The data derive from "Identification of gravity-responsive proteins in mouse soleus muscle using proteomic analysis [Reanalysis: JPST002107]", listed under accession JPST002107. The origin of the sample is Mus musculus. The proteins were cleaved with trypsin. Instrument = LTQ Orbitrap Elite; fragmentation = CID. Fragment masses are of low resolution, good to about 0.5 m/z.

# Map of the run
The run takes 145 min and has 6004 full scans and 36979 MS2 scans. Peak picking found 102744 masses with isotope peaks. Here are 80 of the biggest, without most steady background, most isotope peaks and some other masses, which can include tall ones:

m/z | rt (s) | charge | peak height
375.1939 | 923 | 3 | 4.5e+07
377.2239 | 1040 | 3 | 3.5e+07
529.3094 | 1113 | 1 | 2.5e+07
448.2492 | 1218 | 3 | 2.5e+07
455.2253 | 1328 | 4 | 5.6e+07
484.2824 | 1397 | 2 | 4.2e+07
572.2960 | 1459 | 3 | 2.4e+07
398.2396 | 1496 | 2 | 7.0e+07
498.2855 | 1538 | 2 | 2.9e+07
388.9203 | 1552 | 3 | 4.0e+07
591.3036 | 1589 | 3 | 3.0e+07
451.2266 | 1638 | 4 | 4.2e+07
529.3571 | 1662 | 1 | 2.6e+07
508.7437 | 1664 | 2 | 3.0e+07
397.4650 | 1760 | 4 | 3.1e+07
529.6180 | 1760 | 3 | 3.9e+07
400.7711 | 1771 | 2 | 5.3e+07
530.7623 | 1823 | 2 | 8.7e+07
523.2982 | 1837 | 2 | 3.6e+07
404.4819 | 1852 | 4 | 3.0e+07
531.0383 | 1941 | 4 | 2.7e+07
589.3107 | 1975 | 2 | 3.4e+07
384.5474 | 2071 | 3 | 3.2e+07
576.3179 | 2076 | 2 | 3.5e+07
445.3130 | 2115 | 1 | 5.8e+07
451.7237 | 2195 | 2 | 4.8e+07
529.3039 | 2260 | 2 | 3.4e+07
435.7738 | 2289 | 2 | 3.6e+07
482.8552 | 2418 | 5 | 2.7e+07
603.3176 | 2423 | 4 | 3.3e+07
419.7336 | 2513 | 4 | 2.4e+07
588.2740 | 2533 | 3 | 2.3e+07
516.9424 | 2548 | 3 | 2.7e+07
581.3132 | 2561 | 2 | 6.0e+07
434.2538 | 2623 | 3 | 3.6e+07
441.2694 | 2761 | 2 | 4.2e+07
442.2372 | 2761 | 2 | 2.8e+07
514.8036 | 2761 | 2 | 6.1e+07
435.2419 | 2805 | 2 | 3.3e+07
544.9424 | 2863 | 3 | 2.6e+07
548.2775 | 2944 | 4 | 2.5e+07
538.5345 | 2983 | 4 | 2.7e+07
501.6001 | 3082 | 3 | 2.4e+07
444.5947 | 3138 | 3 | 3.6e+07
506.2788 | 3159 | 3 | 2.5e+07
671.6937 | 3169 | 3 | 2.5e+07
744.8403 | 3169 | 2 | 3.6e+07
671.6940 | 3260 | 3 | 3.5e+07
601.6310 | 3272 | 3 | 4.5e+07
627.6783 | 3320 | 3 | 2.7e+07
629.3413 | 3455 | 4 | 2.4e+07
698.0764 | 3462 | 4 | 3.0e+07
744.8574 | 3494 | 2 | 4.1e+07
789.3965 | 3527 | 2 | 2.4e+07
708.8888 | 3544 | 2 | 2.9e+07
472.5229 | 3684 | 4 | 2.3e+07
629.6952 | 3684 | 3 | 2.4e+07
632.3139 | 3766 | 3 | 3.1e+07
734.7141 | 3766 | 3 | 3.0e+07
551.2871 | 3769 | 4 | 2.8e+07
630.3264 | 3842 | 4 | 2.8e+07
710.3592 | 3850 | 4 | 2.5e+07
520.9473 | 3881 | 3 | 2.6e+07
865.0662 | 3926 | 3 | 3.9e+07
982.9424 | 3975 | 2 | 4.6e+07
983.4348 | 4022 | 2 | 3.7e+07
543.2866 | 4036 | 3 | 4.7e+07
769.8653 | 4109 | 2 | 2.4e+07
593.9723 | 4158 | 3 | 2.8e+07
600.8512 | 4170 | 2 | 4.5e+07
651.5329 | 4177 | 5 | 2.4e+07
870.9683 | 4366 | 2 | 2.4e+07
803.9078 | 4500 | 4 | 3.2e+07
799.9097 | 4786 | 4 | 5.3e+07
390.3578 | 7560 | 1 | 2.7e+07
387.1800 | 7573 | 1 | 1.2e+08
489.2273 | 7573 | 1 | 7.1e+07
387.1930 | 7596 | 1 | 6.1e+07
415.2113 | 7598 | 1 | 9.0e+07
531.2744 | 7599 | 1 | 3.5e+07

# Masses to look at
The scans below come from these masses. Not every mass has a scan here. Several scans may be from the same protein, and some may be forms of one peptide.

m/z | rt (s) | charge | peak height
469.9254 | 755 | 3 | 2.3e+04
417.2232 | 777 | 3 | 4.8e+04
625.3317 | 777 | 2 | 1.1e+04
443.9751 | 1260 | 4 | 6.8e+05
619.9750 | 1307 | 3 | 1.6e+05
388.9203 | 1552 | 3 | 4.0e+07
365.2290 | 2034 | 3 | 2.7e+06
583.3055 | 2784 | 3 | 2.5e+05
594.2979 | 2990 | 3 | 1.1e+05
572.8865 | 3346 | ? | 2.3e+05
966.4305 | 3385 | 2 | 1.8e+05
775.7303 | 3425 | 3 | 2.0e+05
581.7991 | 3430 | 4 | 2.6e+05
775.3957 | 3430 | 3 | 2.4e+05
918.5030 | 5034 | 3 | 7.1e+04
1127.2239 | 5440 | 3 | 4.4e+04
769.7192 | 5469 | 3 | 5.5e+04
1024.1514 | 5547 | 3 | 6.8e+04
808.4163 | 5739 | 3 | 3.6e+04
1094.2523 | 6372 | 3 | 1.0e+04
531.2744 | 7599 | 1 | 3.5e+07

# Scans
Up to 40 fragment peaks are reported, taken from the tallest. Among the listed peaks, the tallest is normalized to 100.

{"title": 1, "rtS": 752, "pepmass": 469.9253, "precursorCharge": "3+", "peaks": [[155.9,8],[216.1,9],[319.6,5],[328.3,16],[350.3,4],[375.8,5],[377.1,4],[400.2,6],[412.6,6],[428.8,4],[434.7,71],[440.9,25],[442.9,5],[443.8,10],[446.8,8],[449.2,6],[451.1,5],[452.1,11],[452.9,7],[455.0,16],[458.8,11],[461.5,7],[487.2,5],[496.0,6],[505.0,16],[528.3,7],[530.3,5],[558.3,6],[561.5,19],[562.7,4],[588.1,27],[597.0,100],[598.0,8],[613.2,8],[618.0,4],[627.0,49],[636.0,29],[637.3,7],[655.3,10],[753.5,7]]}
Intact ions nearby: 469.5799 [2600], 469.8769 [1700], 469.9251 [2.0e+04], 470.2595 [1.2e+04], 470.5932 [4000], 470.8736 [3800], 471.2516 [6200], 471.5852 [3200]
Proposed sequence: SKALKGPAPAHGHH (99%)
What each peak is: y1 = 155.9, b2 = 216.1, y6++ = 328.3, b8++ = 377.1, b4 = 400.2, y9++ or y13+++ = 440.9, y4 = 487.2, y10++ = 505.0, b5 = 528.3, y11++ = 561.5, y12++ = 597.0, b13++ = 627.0, y6-H2O = 637.3, y6 = 655.3, b8 = 753.5

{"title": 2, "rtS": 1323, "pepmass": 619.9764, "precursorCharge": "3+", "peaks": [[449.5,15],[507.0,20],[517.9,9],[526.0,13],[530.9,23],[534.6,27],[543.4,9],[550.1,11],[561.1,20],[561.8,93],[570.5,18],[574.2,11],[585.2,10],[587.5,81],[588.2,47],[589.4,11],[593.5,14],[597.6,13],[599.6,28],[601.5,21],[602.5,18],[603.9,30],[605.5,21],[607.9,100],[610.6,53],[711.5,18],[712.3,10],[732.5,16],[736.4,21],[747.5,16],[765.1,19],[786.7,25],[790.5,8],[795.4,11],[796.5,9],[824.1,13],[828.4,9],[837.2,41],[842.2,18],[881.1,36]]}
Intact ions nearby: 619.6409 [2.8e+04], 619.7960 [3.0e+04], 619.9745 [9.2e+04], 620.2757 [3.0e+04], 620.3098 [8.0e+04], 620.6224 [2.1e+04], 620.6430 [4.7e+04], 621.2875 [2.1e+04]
Proposed sequence: K[Carbamidomethyl]TGQAAGFSYTDANKNK (30%) / [Carbamidomethyl]-KTGQAAGFSYTDANKNK (10%) / something unlisted (60%)
What each peak is, assuming the first: y5 = 574.2, b11++ or y10-H2O++ = 585.2, y15++ = 786.7, y7 or b15-H2O++ = 790.5, y16++ = 837.2

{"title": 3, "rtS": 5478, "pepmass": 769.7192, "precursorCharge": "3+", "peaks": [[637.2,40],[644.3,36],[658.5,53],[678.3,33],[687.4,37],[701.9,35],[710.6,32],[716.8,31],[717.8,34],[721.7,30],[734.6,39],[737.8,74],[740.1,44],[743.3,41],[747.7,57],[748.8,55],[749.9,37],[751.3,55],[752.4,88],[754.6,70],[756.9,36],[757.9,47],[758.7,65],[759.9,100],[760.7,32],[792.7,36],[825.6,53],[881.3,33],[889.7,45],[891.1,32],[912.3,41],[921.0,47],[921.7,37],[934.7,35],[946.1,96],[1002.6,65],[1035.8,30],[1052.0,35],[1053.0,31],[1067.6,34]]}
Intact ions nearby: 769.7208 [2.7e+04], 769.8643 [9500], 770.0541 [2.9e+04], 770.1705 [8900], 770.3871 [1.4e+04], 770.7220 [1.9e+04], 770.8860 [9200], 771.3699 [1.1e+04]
Proposed sequence: GFFDPNTHENLTYLQLLER (99%)
What each peak is: y5 = 658.5, b6 = 678.3, b12++ = 687.4, b14++ = 825.6, b15++ = 889.7, y15++ = 921.0, y7 = 934.7, b16++ = 946.1, b17++ = 1002.6, y8 = 1035.8, y17++ = 1052.0

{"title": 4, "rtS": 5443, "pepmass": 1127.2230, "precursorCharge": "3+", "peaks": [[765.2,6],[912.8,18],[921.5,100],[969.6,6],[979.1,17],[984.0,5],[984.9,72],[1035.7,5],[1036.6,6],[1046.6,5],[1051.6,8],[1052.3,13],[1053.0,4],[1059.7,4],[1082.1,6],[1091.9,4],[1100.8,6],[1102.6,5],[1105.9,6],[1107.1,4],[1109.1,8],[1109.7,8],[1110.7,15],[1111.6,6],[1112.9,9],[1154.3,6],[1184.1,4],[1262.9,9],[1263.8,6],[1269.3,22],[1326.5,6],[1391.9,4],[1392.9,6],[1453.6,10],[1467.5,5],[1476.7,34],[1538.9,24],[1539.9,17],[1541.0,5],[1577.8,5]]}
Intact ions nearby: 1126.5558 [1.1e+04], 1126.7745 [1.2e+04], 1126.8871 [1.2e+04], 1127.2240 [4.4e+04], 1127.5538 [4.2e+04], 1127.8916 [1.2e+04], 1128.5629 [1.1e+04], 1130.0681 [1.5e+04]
Proposed sequence: ILSDPSDDTKGFFDPNTHEN[Deamidated]LTYLQLLER (35%) / ILSDPSDDTKGFFDPNTHENLTYLQ[Deamidated]LLER (25%) / ILSDPSDDTKGFFDPN[Deamidated]THENLTYLQLLER (15%) / something unlisted (25%)
What each peak is, assuming the first: y15-H2O++ = 912.8, y15++ = 921.5, y16++ = 979.1, y25+++ = 984.9, y8 = 1035.7, y27+++ or y17++ = 1052.3, y21++ = 1269.3, y11 = 1392.9, y25++ = 1476.7, b27++ or b14 = 1538.9

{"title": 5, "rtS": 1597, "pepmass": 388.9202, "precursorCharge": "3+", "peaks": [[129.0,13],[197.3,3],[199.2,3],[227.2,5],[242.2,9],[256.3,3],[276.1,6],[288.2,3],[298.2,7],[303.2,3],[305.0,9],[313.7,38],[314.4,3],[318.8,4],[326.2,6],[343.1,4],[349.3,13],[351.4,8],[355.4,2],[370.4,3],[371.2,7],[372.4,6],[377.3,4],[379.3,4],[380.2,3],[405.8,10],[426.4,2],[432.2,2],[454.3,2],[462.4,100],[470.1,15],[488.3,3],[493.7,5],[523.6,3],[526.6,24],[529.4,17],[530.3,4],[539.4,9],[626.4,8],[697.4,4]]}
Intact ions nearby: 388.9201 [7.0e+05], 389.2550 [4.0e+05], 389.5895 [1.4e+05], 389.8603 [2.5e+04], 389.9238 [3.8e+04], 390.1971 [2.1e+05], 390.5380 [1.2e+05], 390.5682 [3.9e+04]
Proposed sequence: IKIIAPPERK (99%)
What each peak is: y1-H2O = 129.0, b2 = 242.2, y2 = 303.2, y5-H2O++ = 305.0, y5++ = 313.7, b6++ = 318.8, y6++ = 349.3, y9+++ = 351.4, b3 = 355.4, y7++ = 405.8, y3 = 432.2, y8++ = 462.4, y9++ = 526.6, y4 = 529.4, y4 isotope = 530.3, b5 = 539.4, y5 = 626.4, y6 = 697.4

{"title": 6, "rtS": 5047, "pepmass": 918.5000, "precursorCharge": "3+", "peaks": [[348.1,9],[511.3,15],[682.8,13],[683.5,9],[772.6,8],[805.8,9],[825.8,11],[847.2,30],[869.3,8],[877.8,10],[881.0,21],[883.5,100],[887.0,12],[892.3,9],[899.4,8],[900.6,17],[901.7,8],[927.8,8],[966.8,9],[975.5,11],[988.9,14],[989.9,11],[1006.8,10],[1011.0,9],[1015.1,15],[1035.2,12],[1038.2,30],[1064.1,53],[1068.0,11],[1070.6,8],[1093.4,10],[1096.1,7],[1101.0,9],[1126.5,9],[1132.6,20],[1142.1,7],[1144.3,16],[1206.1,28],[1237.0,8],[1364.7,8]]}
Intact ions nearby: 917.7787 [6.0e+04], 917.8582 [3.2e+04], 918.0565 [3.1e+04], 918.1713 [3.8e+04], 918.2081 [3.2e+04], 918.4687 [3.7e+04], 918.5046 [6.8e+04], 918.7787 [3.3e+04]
Proposed sequence: ITKFENAFLSHVISQ[Deamidated]HQSLLGNIR (40%) / ITKFEN[Deamidated]AFLSHVISQHQSLLGNIR (25%) / ITKFENAFLSHVISQHQ[Deamidated]SLLGNIR (10%) / something unlisted (25%)
What each peak is, assuming the first: y7 = 772.6, y22+++ = 847.2, y23+++ = 881.0, y8-NH3 = 883.5, y8 = 900.6, y8 isotope = 901.7, b16++ = 927.8, y17++ = 975.5, y18++ = 1011.0, b18++ = 1035.2, y19++ = 1068.0, y20++ = 1132.6, y21++ = 1206.1

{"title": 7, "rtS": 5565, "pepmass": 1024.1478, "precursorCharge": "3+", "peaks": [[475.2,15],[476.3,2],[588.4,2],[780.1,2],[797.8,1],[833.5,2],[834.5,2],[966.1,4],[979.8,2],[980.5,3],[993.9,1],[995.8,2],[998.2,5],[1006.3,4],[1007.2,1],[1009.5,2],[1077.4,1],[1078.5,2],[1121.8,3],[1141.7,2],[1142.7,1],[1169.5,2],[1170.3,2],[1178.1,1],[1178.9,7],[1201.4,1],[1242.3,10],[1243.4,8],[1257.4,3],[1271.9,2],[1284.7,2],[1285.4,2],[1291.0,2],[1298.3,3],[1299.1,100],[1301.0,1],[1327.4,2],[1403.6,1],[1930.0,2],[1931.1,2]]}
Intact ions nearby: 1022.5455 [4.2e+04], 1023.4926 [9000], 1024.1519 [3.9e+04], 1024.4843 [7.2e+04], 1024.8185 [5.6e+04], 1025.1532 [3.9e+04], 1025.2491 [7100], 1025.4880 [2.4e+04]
Proposed sequence: YREVN[Deamidated]GLPIMESNYFDPSKIQLPEDD (35%) / something unlisted (65%)
What each peak is: y4 = 475.2, y4 isotope = 476.3, y5 = 588.4, b7 = 833.5, b19++ = 1121.8, y10 = 1141.7, y10 isotope = 1142.7, b21++ = 1242.3, b22++ = 1299.1, b16 = 1930.0, b16 isotope = 1931.1

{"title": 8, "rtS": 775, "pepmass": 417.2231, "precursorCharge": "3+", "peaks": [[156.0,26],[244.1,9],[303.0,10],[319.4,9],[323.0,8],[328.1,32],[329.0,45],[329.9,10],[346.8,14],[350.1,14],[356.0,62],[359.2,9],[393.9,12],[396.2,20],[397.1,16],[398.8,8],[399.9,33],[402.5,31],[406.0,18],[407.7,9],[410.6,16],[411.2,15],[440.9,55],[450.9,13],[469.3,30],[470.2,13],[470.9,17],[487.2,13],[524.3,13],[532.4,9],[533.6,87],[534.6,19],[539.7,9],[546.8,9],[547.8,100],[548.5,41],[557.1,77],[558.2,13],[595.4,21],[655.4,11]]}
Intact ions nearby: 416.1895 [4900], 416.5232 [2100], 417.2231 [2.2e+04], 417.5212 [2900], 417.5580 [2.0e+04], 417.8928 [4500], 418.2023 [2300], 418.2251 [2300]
Against scan 1, the neutral mass is about 158.11 Da lighter. Shared peaks include that scan's y1, y4, y6 and y6++. Shifted by that mass, divided by the ion's charge: scan 1's b8 to 595.4 (b6 here), b13++ to 547.8 (b11++ here).
Proposed sequence: ALK[Carbamidomethyl]GPAPAHGHH (55%) / [Carbamidomethyl]-ALKGPAPAHGHH (10%) / something unlisted (35%)
What each peak is, assuming the first: y1 = 156.0, y6++ = 328.1, b7++ = 346.8, y3 = 350.1, y10+++ = 356.0, y9++ = 440.9, b9++ = 450.9, y4 = 487.2, b5 = 524.3, y10++ = 533.6, b11++ = 547.8, b6 = 595.4, y6 = 655.4

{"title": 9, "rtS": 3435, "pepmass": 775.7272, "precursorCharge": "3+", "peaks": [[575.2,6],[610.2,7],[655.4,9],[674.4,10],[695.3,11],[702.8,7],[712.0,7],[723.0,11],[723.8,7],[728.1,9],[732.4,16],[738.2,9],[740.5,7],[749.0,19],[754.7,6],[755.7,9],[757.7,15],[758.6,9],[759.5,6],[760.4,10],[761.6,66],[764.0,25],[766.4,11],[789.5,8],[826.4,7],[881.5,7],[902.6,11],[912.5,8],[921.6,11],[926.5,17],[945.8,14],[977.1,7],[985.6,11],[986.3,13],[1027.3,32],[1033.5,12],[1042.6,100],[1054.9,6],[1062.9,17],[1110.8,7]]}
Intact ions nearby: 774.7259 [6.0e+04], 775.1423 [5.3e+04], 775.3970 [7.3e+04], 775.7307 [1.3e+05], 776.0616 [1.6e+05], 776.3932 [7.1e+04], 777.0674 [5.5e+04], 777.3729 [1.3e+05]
Proposed sequence: LQLEETDHQ[Deamidated]KSILDEELQR (80%) / something unlisted (20%)
What each peak is: y5 = 674.4, y18+++ = 738.2, y12++ = 749.0, y6 = 789.5, b14++ = 826.4, y7 = 902.6, y15-H2O++ = 912.5, y15++ = 921.6, y16-H2O++ = 977.1, y16++ = 986.3, y17++ = 1042.6

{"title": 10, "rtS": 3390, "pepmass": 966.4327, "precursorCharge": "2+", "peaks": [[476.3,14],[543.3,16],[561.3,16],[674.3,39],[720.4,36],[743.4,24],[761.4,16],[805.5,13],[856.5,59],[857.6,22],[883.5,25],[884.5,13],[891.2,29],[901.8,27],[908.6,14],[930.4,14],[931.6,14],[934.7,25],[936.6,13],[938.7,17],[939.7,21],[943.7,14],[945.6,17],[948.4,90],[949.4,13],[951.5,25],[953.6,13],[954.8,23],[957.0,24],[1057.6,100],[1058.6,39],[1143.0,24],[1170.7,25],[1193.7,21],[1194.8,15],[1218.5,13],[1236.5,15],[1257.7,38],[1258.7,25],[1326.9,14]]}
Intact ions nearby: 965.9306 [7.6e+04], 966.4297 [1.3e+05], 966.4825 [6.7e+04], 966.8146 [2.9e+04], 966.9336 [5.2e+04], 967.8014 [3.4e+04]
Proposed sequence: [Carbamyl]-STNTDLSLSSYDEGQGSK (30%) / something unlisted (70%)
What each peak is: y5 = 476.3, y7 = 720.4, y14++ = 743.4, y8 = 883.5, y8 isotope = 884.5, y17++ = 901.8, b9-NH3 = 945.6, y10 = 1057.6, y10 isotope = 1058.6, y11 = 1170.7, y12 = 1257.7, y12 isotope = 1258.7

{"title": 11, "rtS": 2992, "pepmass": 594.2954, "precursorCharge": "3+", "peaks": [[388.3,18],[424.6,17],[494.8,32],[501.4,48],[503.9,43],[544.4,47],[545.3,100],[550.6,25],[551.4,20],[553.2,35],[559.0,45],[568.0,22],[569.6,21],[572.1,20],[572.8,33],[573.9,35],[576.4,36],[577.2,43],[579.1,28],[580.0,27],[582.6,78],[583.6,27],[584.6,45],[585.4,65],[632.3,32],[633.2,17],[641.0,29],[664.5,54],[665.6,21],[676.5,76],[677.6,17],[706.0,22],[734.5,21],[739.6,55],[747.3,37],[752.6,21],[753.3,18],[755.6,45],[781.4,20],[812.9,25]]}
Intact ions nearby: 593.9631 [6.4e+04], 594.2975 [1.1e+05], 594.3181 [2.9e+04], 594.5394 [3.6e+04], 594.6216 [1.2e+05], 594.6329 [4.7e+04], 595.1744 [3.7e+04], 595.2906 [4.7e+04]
Proposed sequence: [Carbamidomethyl]-GYDRYYNKYINVR (25%) / something unlisted (75%)
What each peak is: y3 = 388.3, y4 = 501.4, b9++ = 641.0, y5 = 664.5, y5 isotope = 665.6, y11++ = 752.6

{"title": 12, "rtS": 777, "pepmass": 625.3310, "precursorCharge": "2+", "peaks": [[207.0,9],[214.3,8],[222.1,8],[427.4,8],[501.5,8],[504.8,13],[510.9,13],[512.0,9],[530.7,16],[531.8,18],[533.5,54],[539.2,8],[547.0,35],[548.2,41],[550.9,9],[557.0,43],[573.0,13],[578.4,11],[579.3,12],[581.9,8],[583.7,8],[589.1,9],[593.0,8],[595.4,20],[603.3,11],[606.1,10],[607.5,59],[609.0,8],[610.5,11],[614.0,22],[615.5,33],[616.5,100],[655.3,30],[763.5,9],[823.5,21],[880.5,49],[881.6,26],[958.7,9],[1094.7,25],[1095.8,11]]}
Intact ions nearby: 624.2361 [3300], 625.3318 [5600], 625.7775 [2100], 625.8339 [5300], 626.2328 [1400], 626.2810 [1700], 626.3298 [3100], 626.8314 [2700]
Against scan 1, this peptide measures about 158.11 Da lighter. Recurring here: scan 1's y6. Moved by the same mass, divided by the ion's charge: scan 1's b8 to 595.4 (b6 here), b13++ to 548.2 (b11++ here).
Proposed sequence: ALK[Carbamidomethyl]GPAPAHGHH (55%) / [Carbamidomethyl]-ALKGPAPAHGHH (10%) / something unlisted (35%)
What each peak is, assuming the first: b4 = 427.4, y10++ = 533.5, b11++ = 548.2, b6-NH3 = 578.4, b6 = 595.4, precursor-H2O++ = 616.5, y6 = 655.3, b8 = 763.5, y8 = 823.5, y9 = 880.5, y9 isotope = 881.6, b11 = 1094.7, b11 isotope = 1095.8

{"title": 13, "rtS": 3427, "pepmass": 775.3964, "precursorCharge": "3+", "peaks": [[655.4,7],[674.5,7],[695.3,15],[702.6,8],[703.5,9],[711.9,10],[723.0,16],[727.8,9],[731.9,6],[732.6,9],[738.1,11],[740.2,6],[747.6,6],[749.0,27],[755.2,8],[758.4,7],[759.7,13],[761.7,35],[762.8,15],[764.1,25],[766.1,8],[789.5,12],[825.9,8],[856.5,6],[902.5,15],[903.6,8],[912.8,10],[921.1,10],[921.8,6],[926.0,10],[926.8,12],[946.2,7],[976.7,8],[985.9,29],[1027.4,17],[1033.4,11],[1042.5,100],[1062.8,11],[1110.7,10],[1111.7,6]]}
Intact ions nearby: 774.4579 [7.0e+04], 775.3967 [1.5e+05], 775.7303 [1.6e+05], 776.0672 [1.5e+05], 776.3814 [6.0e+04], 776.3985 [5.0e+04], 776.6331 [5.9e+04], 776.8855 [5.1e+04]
Proposed sequence: LQLEETDHQKSILDEELQR (90%)
What each peak is: b11++ = 655.4, y5 = 674.5, y17+++ = 695.3, b12++ = 711.9, y6 = 789.5, b14++ = 825.9, y14++ = 856.5, y7 = 902.5, y7 isotope = 903.6, y15++ = 921.1, y16++ = 985.9

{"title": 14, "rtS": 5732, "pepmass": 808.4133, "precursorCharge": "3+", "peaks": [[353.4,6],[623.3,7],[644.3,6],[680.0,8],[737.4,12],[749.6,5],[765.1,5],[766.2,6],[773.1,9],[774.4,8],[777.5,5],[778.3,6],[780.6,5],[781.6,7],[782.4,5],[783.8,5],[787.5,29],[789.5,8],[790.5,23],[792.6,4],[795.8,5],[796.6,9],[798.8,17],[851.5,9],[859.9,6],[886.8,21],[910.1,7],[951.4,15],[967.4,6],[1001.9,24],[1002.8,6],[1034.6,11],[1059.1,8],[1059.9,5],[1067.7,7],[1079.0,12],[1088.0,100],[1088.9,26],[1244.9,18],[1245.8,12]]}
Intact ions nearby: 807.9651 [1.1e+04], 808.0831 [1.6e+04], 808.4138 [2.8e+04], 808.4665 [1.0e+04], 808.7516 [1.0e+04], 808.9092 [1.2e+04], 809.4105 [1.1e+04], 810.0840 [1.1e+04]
Proposed sequence: TFGDTEAQ[Deamidated]VGDVLRLEC[Carbamidomethyl]VLATK (30%) / TFGDTEAQVGDVLRLEC[Carbamidomethyl]VLATK as its M+1 isotope (20%) / something unlisted (50%)
What each peak is, assuming the first: a6 = 623.3, y15++ or b8 = 851.5, y16++ = 886.8, y17++ = 951.4, y18++ = 1001.9, y20++ = 1088.0

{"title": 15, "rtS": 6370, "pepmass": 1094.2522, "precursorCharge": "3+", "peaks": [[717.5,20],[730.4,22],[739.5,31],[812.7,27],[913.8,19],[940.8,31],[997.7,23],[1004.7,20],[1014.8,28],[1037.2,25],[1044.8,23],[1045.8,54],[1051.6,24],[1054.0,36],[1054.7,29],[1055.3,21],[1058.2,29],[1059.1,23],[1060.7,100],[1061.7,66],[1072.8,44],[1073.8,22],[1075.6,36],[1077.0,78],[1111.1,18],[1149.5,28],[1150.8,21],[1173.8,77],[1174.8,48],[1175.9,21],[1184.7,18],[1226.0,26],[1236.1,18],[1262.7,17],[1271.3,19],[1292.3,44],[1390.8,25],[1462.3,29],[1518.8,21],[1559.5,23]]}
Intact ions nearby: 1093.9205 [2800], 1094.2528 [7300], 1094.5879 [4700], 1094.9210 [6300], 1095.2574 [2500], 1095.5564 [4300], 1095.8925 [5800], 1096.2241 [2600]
Proposed sequence: RDGSIPLPAEILAGGC[Carbamidomethyl]AGGSQVIFTNPLEIVK as its M+1 isotope (60%) / RDGSIPLPAEILAGGC[Carbamidomethyl]AGGSQ[Deamidated]VIFTNPLEIVK (20%) / something unlisted (20%)
What each peak is, assuming the first: b7 = 739.5, y7 = 812.7, y8 = 913.8, b20++ = 940.8, b21++ = 1004.7, b22++ = 1054.0, y9 = 1060.7, y9 isotope = 1061.7, y10 = 1173.8, y10 isotope = 1174.8, b25-H2O++ = 1226.0, y25++ = 1271.3, b14 = 1390.8

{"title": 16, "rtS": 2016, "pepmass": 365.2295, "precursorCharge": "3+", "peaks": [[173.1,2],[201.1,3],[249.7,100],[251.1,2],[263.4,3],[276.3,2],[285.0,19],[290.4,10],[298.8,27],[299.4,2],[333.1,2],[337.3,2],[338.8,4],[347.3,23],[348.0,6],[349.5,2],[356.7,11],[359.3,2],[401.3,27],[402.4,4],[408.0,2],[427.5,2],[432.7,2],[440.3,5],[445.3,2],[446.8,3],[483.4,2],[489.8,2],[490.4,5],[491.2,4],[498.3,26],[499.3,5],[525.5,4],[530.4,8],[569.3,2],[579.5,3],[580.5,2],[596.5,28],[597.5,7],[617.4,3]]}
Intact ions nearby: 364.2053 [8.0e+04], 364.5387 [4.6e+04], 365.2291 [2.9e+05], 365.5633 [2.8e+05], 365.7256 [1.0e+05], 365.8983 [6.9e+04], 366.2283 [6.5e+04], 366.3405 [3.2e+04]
Proposed sequence: IK[Carbamidomethyl]IIAPPER (45%) / [Carbamidomethyl]-IKIIAPPER (40%)
What each peak is, assuming the first: y3++ = 201.1, y4++ = 249.7, b4++ = 263.4, y5++ = 285.0, b5++ = 298.8, b6++ = 347.3, y3 = 401.3, y3 isotope = 402.4, y4 = 498.3, y4 isotope = 499.3, b4 = 525.5, y5 = 569.3, b5-NH3 = 579.5, b5 = 596.5, b5 isotope = 597.5

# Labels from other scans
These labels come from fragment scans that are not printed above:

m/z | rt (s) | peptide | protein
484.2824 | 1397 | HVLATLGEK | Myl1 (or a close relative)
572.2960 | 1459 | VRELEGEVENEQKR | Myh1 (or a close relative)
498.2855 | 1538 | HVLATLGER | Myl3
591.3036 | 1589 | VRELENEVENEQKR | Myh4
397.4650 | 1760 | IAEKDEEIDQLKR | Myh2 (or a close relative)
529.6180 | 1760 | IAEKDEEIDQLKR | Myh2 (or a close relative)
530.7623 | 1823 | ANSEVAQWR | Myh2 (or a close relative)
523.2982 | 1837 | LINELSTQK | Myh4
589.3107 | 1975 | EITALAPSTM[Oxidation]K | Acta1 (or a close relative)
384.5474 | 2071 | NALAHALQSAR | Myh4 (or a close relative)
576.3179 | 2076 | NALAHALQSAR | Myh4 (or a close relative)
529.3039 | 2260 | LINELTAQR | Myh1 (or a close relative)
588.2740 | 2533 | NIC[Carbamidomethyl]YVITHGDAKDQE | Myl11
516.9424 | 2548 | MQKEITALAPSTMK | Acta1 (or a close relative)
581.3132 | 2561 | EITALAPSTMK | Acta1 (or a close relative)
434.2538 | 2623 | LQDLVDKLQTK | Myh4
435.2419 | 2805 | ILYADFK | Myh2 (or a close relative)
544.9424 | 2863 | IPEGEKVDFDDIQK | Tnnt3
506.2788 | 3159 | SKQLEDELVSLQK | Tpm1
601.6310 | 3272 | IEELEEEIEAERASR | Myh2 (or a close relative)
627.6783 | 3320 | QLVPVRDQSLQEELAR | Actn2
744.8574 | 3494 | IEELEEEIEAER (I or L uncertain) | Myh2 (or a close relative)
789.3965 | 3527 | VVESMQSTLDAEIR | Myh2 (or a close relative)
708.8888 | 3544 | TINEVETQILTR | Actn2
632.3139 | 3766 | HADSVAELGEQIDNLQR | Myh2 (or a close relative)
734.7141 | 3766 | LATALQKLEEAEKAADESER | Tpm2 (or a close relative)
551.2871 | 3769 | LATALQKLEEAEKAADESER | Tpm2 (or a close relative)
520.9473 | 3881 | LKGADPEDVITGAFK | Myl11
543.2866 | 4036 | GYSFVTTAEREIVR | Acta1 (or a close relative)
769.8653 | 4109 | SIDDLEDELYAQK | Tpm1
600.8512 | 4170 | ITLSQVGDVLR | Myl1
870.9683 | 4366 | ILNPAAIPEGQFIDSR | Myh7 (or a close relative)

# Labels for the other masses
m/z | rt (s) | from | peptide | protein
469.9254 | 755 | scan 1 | SKALKGPAPAHGHH | Atp5mj
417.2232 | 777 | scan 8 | ALK[Carbamidomethyl]GPAPAHGHH (uncertain) | Atp5mj, if the peptide is right
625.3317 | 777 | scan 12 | ALK[Carbamidomethyl]GPAPAHGHH (uncertain) | Atp5mj, if the peptide is right
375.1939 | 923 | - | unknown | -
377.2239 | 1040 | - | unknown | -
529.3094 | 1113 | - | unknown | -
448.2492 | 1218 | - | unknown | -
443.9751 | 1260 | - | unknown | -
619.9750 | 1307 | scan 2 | K[Carbamidomethyl]TGQAAGFSYTDANKNK (only a guess) | Cycs, if the peptide is right
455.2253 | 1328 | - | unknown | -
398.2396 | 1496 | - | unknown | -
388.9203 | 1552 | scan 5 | IKIIAPPERK | Acta1 (or a close relative)
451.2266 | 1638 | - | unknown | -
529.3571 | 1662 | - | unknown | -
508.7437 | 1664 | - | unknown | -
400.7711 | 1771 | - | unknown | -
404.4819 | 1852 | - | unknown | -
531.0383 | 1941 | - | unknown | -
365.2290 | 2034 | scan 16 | IK[Carbamidomethyl]IIAPPER (site uncertain) | Acta1 (or a close relative)
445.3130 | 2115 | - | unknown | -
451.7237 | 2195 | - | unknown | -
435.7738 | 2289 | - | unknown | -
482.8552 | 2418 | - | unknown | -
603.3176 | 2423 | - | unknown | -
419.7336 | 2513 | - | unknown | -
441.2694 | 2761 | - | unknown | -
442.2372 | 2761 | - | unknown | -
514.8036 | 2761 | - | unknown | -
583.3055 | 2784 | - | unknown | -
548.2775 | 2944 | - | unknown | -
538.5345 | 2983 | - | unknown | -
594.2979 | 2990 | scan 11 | [Carbamidomethyl]-GYDRYYNKYINVR (only a guess) | Atp5mf, if the peptide is right
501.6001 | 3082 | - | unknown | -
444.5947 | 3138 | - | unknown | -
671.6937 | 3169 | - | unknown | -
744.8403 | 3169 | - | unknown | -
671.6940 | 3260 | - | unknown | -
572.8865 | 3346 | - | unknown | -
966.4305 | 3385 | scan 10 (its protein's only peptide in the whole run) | [Carbamyl]-STNTDLSLSSYDEGQGSK (only a guess) | Higd1a, if the peptide is right (rests on one peptide)
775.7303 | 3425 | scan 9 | LQLEETDHQ[Deamidated]KSILDEELQR (uncertain) | Plec, if the peptide is right
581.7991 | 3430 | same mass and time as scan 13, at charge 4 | LQLEETDHQKSILDEELQR | Plec
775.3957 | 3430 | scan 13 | LQLEETDHQKSILDEELQR | Plec
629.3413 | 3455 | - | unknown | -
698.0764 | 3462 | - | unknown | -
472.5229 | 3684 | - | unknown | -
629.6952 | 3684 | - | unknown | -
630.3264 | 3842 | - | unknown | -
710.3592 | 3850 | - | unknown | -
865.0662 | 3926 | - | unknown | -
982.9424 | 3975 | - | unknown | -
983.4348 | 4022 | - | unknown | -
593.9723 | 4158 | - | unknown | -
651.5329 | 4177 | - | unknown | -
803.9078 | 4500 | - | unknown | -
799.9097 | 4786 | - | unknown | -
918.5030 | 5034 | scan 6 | ITKFENAFLSHVISQ[Deamidated]HQSLLGNIR (only a guess) | Atp5f1a, if the peptide is right
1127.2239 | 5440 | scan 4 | ILSDPSDDTKGFFDPNTHEN[Deamidated]LTYLQLLER (only a guess) | Plec (or a close relative), if the peptide is right
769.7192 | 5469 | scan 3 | GFFDPNTHENLTYLQLLER | Plec (or a close relative)
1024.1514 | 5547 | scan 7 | YREVN[Deamidated]GLPIMESNYFDPSKIQLPEDD (only a guess) | Ndufb11, if the peptide is right
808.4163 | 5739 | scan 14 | TFGDTEAQ[Deamidated]VGDVLRLEC[Carbamidomethyl]VLATK (only a guess) | Obscn, if the peptide is right
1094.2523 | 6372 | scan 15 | RDGSIPLPAEILAGGC[Carbamidomethyl]AGGSQVIFTNPLEIVK as its M+1 isotope (uncertain) | Slc25a12, if the peptide is right
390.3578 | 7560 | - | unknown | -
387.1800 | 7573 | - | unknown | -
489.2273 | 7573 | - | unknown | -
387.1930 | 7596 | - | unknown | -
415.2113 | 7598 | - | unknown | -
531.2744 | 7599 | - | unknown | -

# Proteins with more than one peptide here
- Scans 3 and 13: 2 peptides of Plectin (Plec, Q9QXS1). These scans cover residues 2338-2356 and 2996-3014 of its 4691 residues. 1 of the peptides could also come from a close relative. Scans 4 and 9 may belong here too.
- Scans 5 and 16: 2 peptides of Actin, alpha skeletal muscle (Acta1, P68134). These scans cover residues 329-338 of its 377 residues. Each could also come from a close relative.